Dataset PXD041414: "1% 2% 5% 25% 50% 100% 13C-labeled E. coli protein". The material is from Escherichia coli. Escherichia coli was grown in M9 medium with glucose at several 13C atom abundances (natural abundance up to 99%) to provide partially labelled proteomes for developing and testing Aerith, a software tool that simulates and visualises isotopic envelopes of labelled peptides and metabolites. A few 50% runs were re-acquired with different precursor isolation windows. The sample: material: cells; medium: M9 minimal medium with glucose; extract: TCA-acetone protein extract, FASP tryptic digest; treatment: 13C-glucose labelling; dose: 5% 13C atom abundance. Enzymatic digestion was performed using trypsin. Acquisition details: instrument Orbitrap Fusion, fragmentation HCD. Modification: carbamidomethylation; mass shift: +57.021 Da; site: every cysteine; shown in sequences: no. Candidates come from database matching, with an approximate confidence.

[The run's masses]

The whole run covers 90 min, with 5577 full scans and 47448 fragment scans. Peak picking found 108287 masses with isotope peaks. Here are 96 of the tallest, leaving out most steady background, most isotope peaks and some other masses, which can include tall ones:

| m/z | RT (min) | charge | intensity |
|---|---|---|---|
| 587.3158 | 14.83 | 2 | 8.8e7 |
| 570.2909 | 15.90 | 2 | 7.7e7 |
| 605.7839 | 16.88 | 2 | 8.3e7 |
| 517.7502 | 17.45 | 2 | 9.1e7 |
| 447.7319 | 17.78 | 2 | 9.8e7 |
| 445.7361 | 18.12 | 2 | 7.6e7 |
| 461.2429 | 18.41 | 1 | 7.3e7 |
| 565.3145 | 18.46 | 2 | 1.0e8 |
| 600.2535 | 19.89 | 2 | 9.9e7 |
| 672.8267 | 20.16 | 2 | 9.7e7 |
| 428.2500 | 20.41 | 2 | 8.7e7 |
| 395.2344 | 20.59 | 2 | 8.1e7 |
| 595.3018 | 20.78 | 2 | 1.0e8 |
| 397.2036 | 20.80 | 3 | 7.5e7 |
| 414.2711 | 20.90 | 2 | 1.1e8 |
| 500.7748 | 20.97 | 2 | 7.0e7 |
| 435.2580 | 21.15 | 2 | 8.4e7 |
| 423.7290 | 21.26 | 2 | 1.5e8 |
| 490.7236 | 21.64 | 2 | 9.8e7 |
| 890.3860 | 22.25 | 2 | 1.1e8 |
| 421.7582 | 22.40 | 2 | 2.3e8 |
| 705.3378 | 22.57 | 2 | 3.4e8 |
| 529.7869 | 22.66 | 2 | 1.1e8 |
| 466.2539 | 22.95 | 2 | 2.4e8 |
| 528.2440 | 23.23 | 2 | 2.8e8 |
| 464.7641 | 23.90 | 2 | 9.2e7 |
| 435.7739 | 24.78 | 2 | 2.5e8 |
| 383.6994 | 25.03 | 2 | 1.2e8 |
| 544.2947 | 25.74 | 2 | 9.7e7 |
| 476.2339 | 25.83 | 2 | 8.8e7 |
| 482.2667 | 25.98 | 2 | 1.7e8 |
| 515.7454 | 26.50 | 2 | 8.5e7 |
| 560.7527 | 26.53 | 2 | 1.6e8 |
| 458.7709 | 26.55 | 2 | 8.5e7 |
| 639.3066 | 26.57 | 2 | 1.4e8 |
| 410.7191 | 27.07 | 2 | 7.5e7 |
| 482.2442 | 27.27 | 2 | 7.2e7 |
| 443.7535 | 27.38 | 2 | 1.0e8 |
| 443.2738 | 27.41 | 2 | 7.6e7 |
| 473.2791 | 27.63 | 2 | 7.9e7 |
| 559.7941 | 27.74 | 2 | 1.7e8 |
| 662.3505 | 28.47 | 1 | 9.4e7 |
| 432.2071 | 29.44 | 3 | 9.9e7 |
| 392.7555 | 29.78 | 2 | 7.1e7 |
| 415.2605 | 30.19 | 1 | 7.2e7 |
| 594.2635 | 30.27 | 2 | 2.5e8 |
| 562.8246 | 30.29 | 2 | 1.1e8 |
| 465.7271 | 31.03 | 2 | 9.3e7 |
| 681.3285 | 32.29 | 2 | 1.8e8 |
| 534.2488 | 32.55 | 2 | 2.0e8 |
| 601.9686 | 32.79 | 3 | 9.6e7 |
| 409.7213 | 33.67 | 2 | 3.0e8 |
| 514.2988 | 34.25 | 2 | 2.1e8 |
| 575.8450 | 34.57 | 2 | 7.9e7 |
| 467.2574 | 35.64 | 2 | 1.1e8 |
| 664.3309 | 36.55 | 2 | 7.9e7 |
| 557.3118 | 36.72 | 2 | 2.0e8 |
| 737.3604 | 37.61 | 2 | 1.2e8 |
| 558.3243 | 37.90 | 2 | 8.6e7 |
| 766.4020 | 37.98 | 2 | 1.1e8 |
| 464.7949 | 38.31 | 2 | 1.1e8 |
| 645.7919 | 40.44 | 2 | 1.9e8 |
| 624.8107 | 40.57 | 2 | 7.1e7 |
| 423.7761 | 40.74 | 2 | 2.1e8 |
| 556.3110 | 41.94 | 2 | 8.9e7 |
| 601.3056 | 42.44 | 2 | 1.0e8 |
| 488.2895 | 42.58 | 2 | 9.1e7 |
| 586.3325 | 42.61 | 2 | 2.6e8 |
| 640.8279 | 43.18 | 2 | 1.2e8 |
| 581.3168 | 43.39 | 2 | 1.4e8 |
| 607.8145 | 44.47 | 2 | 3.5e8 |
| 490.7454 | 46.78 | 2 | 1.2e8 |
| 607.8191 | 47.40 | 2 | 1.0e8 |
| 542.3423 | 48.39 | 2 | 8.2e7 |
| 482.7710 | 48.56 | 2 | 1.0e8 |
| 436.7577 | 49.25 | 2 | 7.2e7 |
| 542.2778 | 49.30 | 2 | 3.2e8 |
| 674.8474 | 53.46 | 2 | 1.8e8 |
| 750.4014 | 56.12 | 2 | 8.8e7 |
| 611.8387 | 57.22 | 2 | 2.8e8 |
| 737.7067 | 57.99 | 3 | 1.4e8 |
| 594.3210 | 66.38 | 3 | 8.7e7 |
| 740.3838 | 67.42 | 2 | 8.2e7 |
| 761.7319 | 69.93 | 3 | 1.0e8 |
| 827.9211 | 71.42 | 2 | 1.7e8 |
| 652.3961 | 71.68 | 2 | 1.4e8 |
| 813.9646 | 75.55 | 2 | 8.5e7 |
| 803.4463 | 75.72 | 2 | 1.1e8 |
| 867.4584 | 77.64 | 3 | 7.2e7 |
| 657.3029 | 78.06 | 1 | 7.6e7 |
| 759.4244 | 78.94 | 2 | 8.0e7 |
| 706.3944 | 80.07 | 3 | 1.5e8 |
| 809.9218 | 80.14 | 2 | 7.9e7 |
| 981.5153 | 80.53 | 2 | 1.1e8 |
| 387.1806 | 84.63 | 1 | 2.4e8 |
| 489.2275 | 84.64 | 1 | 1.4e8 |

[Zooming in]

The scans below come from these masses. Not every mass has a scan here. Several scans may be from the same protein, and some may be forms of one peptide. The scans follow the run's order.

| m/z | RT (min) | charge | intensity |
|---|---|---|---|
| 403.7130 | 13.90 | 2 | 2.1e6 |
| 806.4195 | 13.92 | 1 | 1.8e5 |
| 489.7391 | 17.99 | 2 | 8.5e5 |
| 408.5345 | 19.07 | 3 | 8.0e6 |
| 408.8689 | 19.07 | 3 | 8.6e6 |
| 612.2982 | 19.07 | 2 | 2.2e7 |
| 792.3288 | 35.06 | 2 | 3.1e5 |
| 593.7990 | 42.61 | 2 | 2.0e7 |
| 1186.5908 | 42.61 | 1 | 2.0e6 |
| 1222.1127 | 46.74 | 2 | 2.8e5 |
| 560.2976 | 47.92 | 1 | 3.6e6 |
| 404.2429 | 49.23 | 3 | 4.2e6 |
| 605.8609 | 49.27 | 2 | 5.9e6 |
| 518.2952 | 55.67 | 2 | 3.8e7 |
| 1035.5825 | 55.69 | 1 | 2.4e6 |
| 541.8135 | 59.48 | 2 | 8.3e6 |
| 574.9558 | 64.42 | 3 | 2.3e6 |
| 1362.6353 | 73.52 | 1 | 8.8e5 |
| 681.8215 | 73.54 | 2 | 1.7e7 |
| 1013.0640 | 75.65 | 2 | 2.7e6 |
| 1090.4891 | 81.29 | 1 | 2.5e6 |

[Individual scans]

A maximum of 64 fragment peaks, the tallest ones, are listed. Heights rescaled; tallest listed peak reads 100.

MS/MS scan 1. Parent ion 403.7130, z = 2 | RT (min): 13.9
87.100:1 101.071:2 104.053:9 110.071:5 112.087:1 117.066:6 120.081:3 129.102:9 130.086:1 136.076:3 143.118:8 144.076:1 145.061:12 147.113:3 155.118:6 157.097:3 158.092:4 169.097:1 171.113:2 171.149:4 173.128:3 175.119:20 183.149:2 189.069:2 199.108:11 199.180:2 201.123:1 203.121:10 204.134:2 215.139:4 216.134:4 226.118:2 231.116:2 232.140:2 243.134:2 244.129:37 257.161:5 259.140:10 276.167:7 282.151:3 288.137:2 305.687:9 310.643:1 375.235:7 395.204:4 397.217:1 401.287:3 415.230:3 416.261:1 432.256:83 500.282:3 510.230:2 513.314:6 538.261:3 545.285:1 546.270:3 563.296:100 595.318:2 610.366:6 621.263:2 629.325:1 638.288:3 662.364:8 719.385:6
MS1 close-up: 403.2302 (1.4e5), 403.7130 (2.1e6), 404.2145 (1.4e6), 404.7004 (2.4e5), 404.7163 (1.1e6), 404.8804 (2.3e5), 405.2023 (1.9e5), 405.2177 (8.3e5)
Candidates: {"SGVMGVTR": "99%"}
Source protein: 2-dehydro-3-deoxy-D-gluconate 5-dehydrogenase (kduD, P37769)
Peak identities: 175.119 (y(1)) | 276.167 (y(2)) | 375.235 (y(3)) | 432.256 (y(4)) | 563.296 (y(5)) | 282.151 (y(5)^2+) | 662.364 (y(6)) | 719.385 (y(7)) | 145.061 (b(2)) | 244.129 (b(3)) | 158.092 (y(1)-17) | 259.140 (y(2)-17) | 415.230 (y(4)-17) | 545.285 (y(5)-18) | 546.270 (y(5)-17) | 226.118 (b(3)-18) | 117.066 (a(2)) | 216.134 (a(3)) | 129.102 (internal-GV-28) | 157.097 (internal-GV) | 173.128 (internal-VT-28) | 189.069 (internal-MG) | 201.123 (internal-VT) | 203.121 (internal-VM-28) | 231.116 (internal-VM) | 288.137 (internal-GVM) | 104.053 (M immonium) | 112.087 (R-17 immonium)

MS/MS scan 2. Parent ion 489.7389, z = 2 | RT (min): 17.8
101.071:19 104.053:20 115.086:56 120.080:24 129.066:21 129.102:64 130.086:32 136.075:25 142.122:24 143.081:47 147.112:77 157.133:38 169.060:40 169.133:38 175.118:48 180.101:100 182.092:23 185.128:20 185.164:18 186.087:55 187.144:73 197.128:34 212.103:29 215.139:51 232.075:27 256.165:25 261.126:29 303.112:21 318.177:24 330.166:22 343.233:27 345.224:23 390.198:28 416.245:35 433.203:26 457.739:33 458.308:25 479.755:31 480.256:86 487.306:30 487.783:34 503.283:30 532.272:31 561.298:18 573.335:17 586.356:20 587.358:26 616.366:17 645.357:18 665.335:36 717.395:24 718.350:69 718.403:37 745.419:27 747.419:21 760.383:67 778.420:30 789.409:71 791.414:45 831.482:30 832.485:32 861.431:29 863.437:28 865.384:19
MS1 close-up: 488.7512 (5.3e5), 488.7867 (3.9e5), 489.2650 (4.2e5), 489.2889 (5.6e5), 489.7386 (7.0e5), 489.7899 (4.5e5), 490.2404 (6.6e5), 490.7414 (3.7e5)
Candidates: {"LM[+15.9949]ANEWAK": "90%"}
Source protein: 2-dehydro-3-deoxy-D-gluconate 5-dehydrogenase (kduD, P37769)
Peak identities: 147.112 (y(1)) | 718.350 (y(6)) | 865.384 (y(7)) | 261.126 (b(2)) | 129.102 (y(1)-18) | 130.086 (y(1)-17) | 197.128 (b(2)-64) | 457.739 (precursor-64^2+) | 104.053 (M immonium)

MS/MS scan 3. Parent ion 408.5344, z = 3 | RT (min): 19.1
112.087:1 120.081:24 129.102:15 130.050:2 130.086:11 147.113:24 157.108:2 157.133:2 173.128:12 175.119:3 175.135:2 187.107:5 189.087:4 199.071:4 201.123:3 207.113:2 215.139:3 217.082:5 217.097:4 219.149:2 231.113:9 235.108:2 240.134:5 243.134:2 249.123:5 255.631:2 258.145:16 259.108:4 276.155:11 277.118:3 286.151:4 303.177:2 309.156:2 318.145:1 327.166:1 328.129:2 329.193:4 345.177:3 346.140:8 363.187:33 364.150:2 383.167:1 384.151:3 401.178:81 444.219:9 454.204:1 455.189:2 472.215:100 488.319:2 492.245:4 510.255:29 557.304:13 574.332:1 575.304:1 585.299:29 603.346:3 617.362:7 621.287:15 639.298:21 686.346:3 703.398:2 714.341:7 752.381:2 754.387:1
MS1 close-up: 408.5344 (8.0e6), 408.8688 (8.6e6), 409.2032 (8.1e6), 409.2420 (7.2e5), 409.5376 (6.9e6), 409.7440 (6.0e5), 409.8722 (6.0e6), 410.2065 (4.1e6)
Candidates: {"REDALEFSEK": "99%"}
Source protein: 2-dehydro-3-deoxy-D-gluconate 5-dehydrogenase (kduD, P37769)
Peak identities: 147.113 (y(1)) | 276.155 (y(2)) | 363.187 (y(3)) | 510.255 (y(4)) | 255.631 (y(4)^2+) | 639.298 (y(5)) | 752.381 (y(6)) | 286.151 (b(2)) | 401.178 (b(3)) | 472.215 (b(4)) | 585.299 (b(5)) | 714.341 (b(6)) | 129.102 (y(1)-18) | 130.086 (y(1)-17) | 258.145 (y(2)-18) | 345.177 (y(3)-18) | 492.245 (y(4)-18) | 621.287 (y(5)-18) | 383.167 (b(3)-18) | 384.151 (b(3)-17) | 454.204 (b(4)-18) | 455.189 (b(4)-17) | 444.219 (a(4)) | 557.304 (a(5)) | 686.346 (a(6)) | 189.087 (internal-SE-28) | 199.071 (internal-SE-18) | 207.113 (internal-FS-28) | 215.139 (internal-LE-28) | 217.082 (internal-SE) | 217.097 (internal-FS-18) | 235.108 (internal-FS) | 243.134 (internal-LE) | 249.123 (internal-EF-28) | 259.108 (internal-EF-18) | 277.118 (internal-EF) | 346.140 (internal-EFS-18) | 364.150 (internal-EFS) | 112.087 (R-17 immonium) | 120.081 (F immonium)

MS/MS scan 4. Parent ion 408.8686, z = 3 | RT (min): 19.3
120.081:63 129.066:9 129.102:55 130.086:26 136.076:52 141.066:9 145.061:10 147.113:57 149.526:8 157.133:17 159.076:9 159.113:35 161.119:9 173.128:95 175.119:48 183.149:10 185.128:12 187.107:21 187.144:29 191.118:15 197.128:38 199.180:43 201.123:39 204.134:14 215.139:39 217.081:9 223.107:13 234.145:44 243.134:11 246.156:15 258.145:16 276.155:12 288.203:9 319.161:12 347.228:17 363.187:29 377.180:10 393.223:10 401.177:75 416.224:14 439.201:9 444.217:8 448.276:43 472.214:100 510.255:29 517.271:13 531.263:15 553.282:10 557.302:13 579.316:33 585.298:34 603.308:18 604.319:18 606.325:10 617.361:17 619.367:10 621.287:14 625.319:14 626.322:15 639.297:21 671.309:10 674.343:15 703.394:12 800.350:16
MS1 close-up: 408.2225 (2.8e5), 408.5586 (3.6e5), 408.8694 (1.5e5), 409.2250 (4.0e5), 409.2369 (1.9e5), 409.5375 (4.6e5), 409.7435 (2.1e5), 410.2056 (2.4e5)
Candidates: {"REDALEFSEK isolated at M+1": "99%"}
Source protein: 2-dehydro-3-deoxy-D-gluconate 5-dehydrogenase (kduD, P37769)
Peak identities: 147.113 (y(1)) | 276.155 (y(2)) | 363.187 (y(3)) | 510.255 (y(4)) | 639.297 (y(5)) | 401.177 (b(3)) | 472.214 (b(4)) | 585.298 (b(5)) | 129.102 (y(1)-18) | 130.086 (y(1)-17) | 258.145 (y(2)-18) | 621.287 (y(5)-18) | 444.217 (a(4)) | 557.302 (a(5)) | 120.081 (F immonium)

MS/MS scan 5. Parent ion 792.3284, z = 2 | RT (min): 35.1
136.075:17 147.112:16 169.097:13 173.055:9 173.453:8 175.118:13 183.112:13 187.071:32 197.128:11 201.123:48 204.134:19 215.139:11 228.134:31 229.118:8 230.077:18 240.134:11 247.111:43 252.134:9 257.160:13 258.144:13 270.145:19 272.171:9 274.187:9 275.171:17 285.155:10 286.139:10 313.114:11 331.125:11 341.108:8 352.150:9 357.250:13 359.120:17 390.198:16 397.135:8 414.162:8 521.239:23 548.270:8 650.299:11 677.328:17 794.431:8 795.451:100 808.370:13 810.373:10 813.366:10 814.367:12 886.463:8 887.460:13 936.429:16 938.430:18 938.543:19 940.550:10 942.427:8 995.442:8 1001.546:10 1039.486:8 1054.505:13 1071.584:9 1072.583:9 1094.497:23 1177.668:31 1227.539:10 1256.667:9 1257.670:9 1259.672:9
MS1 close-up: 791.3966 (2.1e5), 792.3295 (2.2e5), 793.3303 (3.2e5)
Candidates: {"GDGEMGTGAMGVMDQK": "99%"}
Source protein: Fe(2+) transporter FeoB (feoB, Q8XED4)
Peak identities: 147.112 (y(1)) | 275.171 (y(2)) | 390.198 (y(3)) | 521.239 (y(4)) | 677.328 (y(6)) | 808.370 (y(7)) | 936.429 (y(9)) | 1094.497 (y(11)) | 173.055 (b(2)) | 230.077 (b(3)) | 359.120 (b(4)) | 257.160 (y(2)-18) | 258.144 (y(2)-17) | 341.108 (b(4)-18) | 331.125 (a(4))

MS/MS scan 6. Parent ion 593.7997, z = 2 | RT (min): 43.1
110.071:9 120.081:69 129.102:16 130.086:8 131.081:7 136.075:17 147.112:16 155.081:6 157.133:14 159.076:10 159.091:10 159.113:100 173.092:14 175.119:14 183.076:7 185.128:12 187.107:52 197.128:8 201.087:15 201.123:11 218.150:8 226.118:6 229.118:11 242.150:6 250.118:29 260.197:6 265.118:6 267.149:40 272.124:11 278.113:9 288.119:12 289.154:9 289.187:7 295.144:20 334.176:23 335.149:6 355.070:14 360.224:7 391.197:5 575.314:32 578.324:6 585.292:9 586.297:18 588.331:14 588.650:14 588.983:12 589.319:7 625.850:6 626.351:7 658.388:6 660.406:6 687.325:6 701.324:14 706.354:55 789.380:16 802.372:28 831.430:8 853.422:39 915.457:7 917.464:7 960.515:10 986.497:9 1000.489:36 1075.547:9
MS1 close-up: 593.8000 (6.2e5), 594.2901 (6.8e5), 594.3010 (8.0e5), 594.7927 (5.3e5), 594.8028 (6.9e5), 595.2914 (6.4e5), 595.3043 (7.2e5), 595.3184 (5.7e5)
Candidates: {"SVFFMSQAAAK": "99%"}
Source protein: 2-dehydro-3-deoxy-D-gluconate 5-dehydrogenase (kduD, P37769)
Peak identities: 147.112 (y(1)) | 218.150 (y(2)) | 289.187 (y(3)) | 360.224 (y(4)) | 575.314 (y(6)) | 706.354 (y(7)) | 853.422 (y(8)) | 1000.489 (y(9)) | 187.107 (b(2)) | 334.176 (b(3)) | 129.102 (y(1)-18) | 130.086 (y(1)-17) | 201.123 (y(2)-17) | 159.113 (a(2)) | 585.292 (precursor-17^2+) | 267.149 (internal-FF-28) | 295.144 (internal-FF) | 120.081 (F immonium)

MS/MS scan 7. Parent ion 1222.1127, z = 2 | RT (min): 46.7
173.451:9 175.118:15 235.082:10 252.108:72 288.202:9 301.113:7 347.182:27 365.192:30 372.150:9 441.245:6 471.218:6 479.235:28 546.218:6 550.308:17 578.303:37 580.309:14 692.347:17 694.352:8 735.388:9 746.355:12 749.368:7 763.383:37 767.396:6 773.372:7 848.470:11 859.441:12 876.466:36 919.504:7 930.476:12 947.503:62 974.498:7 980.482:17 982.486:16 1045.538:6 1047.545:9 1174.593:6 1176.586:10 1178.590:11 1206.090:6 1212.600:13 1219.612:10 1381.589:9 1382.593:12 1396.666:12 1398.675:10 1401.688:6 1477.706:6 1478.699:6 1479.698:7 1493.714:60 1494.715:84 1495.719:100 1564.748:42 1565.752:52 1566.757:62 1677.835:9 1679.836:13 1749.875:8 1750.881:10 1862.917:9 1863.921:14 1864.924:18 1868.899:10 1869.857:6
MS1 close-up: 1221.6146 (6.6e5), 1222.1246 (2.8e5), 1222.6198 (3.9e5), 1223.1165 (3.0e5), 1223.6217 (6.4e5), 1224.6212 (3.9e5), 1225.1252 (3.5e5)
Candidates: {"HNINVNAIAPGYMATNNTQQLR isolated at M+3": "99%"}
Source protein: 2-dehydro-3-deoxy-D-gluconate 5-dehydrogenase (kduD, P37769)
Peak identities: 175.118 (y(1)) | 288.202 (y(2)) | 974.498 (y(8)) | 1045.538 (y(9)) | 1176.586 (y(10)) | 1396.666 (y(12)) | 1493.714 (y(13)) | 1564.748 (y(14)) | 1677.835 (y(15)) | 1862.917 (y(17)) | 252.108 (b(2)) | 365.192 (b(3)) | 479.235 (b(4)) | 578.303 (b(5)) | 692.347 (b(6)) | 763.383 (b(7)) | 876.466 (b(8)) | 947.503 (b(9)) | 235.082 (b(2)-17) | 347.182 (b(3)-18) | 746.355 (b(7)-17) | 859.441 (b(8)-17) | 930.476 (b(9)-17) | 550.308 (a(5)) | 735.388 (a(7)) | 848.470 (a(8)) | 919.504 (a(9)) | 441.245 (internal-NINV) | 1494.715 (y(13) isotope) | 1495.719 (y(13) 2nd isotope) | 1565.752 (y(14) isotope) | 1566.757 (y(14) 2nd isotope) | 1863.921 (y(17) isotope) | 1864.924 (y(17) 2nd isotope)

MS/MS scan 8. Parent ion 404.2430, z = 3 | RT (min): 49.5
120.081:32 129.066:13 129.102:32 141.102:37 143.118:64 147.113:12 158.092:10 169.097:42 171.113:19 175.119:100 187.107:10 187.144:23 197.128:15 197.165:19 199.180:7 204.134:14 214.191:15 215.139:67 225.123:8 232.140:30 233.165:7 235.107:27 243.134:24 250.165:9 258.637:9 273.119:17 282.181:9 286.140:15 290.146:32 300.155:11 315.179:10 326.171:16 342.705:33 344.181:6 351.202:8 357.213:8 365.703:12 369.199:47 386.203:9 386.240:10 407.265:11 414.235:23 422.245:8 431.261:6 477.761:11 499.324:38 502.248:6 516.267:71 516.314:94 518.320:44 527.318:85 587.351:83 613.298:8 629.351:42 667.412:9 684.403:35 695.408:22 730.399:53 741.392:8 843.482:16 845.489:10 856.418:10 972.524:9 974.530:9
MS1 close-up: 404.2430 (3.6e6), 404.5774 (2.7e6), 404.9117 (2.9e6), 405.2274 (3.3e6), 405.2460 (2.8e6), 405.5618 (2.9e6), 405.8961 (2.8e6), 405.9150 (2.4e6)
Candidates: {"KIDGIPALLDR": "99%"}
Source protein: 2-dehydro-3-deoxy-D-gluconate 5-dehydrogenase (kduD, P37769)
Peak identities: 175.119 (y(1)) | 290.146 (y(2)) | 516.314 (y(4)) | 587.351 (y(5)) | 684.403 (y(6)) | 342.705 (y(6)^2+) | 357.213 (b(3)) | 414.235 (b(4)) | 527.318 (b(5)) | 695.408 (b(7)) | 158.092 (y(1)-17) | 273.119 (y(2)-17) | 386.203 (y(3)-17) | 214.191 (a(2)) | 386.240 (a(4)) | 499.324 (a(5)) | 667.412 (a(7)) | 282.181 (internal-IPA) | 286.140 (internal-IDG)

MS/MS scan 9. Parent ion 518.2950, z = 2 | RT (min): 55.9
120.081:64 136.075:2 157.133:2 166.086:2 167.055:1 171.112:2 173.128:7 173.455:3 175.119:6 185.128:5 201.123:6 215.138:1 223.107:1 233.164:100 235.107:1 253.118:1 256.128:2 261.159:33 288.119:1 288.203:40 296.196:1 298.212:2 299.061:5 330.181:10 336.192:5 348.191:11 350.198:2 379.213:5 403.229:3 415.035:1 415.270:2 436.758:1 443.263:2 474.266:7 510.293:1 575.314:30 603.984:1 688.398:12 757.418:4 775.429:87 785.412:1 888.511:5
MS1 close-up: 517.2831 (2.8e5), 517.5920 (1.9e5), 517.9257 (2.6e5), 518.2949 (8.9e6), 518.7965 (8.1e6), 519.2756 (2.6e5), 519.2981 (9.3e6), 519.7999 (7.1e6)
Candidates: {"FLSLTADLR": "99%"}
Source protein: 2-dehydro-3-deoxy-D-gluconate 5-dehydrogenase (kduD, P37769)
Peak identities: 175.119 (y(1)) | 288.203 (y(2)) | 403.229 (y(3)) | 474.266 (y(4)) | 575.314 (y(5)) | 688.398 (y(6)) | 775.429 (y(7)) | 888.511 (y(8)) | 261.159 (b(2)) | 348.191 (b(3)) | 336.192 (y(6)-17^2+) | 757.418 (y(7)-18) | 379.213 (y(7)-18^2+) | 330.181 (b(3)-18) | 443.263 (b(4)-18) | 233.164 (a(2)) | 173.128 (internal-LS-28) | 201.123 (internal-LS) | 215.138 (internal-LT) | 288.119 (internal-TAD) | 120.081 (F immonium)

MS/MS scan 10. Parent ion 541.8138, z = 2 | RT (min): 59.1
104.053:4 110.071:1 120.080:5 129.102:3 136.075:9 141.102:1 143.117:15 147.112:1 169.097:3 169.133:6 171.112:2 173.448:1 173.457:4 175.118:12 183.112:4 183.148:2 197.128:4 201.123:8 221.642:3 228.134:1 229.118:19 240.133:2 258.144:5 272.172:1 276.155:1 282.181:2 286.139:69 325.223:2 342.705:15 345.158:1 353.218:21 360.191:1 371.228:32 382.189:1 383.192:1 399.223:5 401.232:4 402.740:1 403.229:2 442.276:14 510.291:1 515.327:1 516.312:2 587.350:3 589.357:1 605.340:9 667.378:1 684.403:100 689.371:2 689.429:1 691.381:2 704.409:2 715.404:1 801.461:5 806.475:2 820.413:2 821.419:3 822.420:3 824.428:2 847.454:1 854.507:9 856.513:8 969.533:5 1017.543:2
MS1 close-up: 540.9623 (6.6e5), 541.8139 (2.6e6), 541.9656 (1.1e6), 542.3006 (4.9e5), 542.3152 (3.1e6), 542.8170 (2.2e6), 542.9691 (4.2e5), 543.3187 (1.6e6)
Against scan 8, this peptide measures about 128.09 Da lighter. The peaks in common include scan 8's y(1), y(4), y(5), y(6) and y(6)^2+. Moved by the same mass: that scan's b(3) to 229.118 (b(2) here), b(4) to 286.139 (b(3) here), b(5) to 399.223 (b(4) here).
Candidates: {"IDGIPALLDR": "99%"}
Source protein: 2-dehydro-3-deoxy-D-gluconate 5-dehydrogenase (kduD, P37769)
Peak identities: 175.118 (y(1)) | 403.229 (y(3)) | 516.312 (y(4)) | 587.350 (y(5)) | 684.403 (y(6)) | 342.705 (y(6)^2+) | 854.507 (y(8)) | 969.533 (y(9)) | 229.118 (b(2)) | 286.139 (b(3)) | 399.223 (b(4)) | 667.378 (y(6)-17) | 201.123 (a(2)) | 258.144 (a(3)) | 371.228 (a(4)) | 141.102 (internal-PA-28) | 143.117 (internal-GI-28) | 169.097 (internal-PA) | 171.112 (internal-GI) | 282.181 (internal-IPA) | 383.192 (internal-DGIP) | 510.291 (internal-PALLD)

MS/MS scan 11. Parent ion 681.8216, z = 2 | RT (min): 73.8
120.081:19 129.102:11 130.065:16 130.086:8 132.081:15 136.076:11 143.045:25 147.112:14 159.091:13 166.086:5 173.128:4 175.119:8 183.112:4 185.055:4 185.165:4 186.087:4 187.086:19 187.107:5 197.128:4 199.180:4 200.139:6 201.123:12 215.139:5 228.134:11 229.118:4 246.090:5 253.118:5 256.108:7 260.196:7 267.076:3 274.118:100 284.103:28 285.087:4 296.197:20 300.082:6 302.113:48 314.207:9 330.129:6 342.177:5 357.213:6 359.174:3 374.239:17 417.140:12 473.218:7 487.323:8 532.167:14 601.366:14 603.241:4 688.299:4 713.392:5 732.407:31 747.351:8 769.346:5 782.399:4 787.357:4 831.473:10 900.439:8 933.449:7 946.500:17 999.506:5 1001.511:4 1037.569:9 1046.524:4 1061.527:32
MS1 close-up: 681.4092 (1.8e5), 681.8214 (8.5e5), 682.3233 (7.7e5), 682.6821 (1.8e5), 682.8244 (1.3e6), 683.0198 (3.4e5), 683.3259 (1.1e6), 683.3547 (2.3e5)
Candidates: {"DWDDVMNLNIK": "99%"}
Source protein: 2-dehydro-3-deoxy-D-gluconate 5-dehydrogenase (kduD, P37769)
Peak identities: 147.112 (y(1)) | 260.196 (y(2)) | 374.239 (y(3)) | 487.323 (y(4)) | 601.366 (y(5)) | 732.407 (y(6)) | 831.473 (y(7)) | 946.500 (y(8)) | 1061.527 (y(9)) | 302.113 (b(2)) | 417.140 (b(3)) | 532.167 (b(4)) | 129.102 (y(1)-18) | 130.086 (y(1)-17) | 357.213 (y(3)-17) | 284.103 (b(2)-18) | 274.118 (a(2)) | 200.139 (internal-NL-28) | 228.134 (internal-NL) | 246.090 (internal-MN) | 330.129 (internal-DDV) | 342.177 (internal-NLN) | 359.174 (internal-MNL) | 473.218 (internal-MNLN) | 159.091 (W immonium)

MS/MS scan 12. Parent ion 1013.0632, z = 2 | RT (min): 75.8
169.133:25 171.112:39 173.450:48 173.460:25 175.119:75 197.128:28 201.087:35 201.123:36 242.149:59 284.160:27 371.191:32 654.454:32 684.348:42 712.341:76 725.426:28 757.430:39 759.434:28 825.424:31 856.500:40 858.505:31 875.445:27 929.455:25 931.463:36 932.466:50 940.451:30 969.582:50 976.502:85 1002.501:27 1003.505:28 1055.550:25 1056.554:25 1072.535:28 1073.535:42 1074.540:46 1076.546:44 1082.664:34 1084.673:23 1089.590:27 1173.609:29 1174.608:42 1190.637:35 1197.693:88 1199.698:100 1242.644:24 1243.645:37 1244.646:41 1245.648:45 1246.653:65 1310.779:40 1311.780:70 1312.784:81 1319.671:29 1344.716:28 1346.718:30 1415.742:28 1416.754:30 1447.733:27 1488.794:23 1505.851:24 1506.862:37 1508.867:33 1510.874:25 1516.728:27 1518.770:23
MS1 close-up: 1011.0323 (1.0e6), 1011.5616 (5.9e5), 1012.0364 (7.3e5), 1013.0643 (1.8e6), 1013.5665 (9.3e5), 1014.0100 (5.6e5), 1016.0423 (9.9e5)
Candidates: {"AVAEFGHIDILVNNAGLIR isolated at M+3": "99%"}
Source protein: 2-dehydro-3-deoxy-D-gluconate 5-dehydrogenase (kduD, P37769)
Peak identities: 175.119 (y(1)) | 757.430 (y(7)) | 856.500 (y(8)) | 969.582 (y(9)) | 1082.664 (y(10)) | 1197.693 (y(11)) | 1310.779 (y(12)) | 171.112 (b(2)) | 242.149 (b(3)) | 371.191 (b(4)) | 712.341 (b(7)) | 825.424 (b(8)) | 940.451 (b(9)) | 684.348 (a(7)) | 1311.780 (y(12) isotope) | 1312.784 (y(12) 2nd isotope)

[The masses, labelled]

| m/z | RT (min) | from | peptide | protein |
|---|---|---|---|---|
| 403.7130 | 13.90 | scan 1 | SGVMGVTR | kduD |
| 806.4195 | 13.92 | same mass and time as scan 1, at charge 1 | SGVMGVTR | kduD |
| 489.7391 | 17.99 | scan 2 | LM[+15.9949]ANEWAK | kduD |
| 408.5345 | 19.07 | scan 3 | REDALEFSEK | kduD |
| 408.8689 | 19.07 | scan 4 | REDALEFSEK isolated at M+1 | kduD |
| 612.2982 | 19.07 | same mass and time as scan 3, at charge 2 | REDALEFSEK | kduD |
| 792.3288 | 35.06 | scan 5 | GDGEMGTGAMGVMDQK | feoB |
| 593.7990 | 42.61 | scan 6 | SVFFMSQAAAK | kduD |
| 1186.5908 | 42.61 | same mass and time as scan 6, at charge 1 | SVFFMSQAAAK | kduD |
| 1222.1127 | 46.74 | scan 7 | HNINVNAIAPGYMATNNTQQLR isolated at M+3 | kduD |
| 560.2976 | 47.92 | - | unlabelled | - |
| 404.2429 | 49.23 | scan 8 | KIDGIPALLDR | kduD |
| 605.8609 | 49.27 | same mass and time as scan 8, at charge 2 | KIDGIPALLDR | kduD |
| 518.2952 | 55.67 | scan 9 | FLSLTADLR | kduD |
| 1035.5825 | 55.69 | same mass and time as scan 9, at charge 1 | FLSLTADLR | kduD |
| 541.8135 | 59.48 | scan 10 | IDGIPALLDR | kduD |
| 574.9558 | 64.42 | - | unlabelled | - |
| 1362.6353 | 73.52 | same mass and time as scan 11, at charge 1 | DWDDVMNLNIK | kduD |
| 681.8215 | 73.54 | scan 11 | DWDDVMNLNIK | kduD |
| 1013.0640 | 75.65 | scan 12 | AVAEFGHIDILVNNAGLIR isolated at M+3 | kduD |
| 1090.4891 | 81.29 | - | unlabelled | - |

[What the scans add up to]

- Scans 1, 2, 3, 4, 6, 7, 8, 9, 10, 11 and 12: 10 peptides of 2-dehydro-3-deoxy-D-gluconate 5-dehydrogenase (kduD, P37769). These scans cover residues 59-129 and 163-200 of its 253 residues.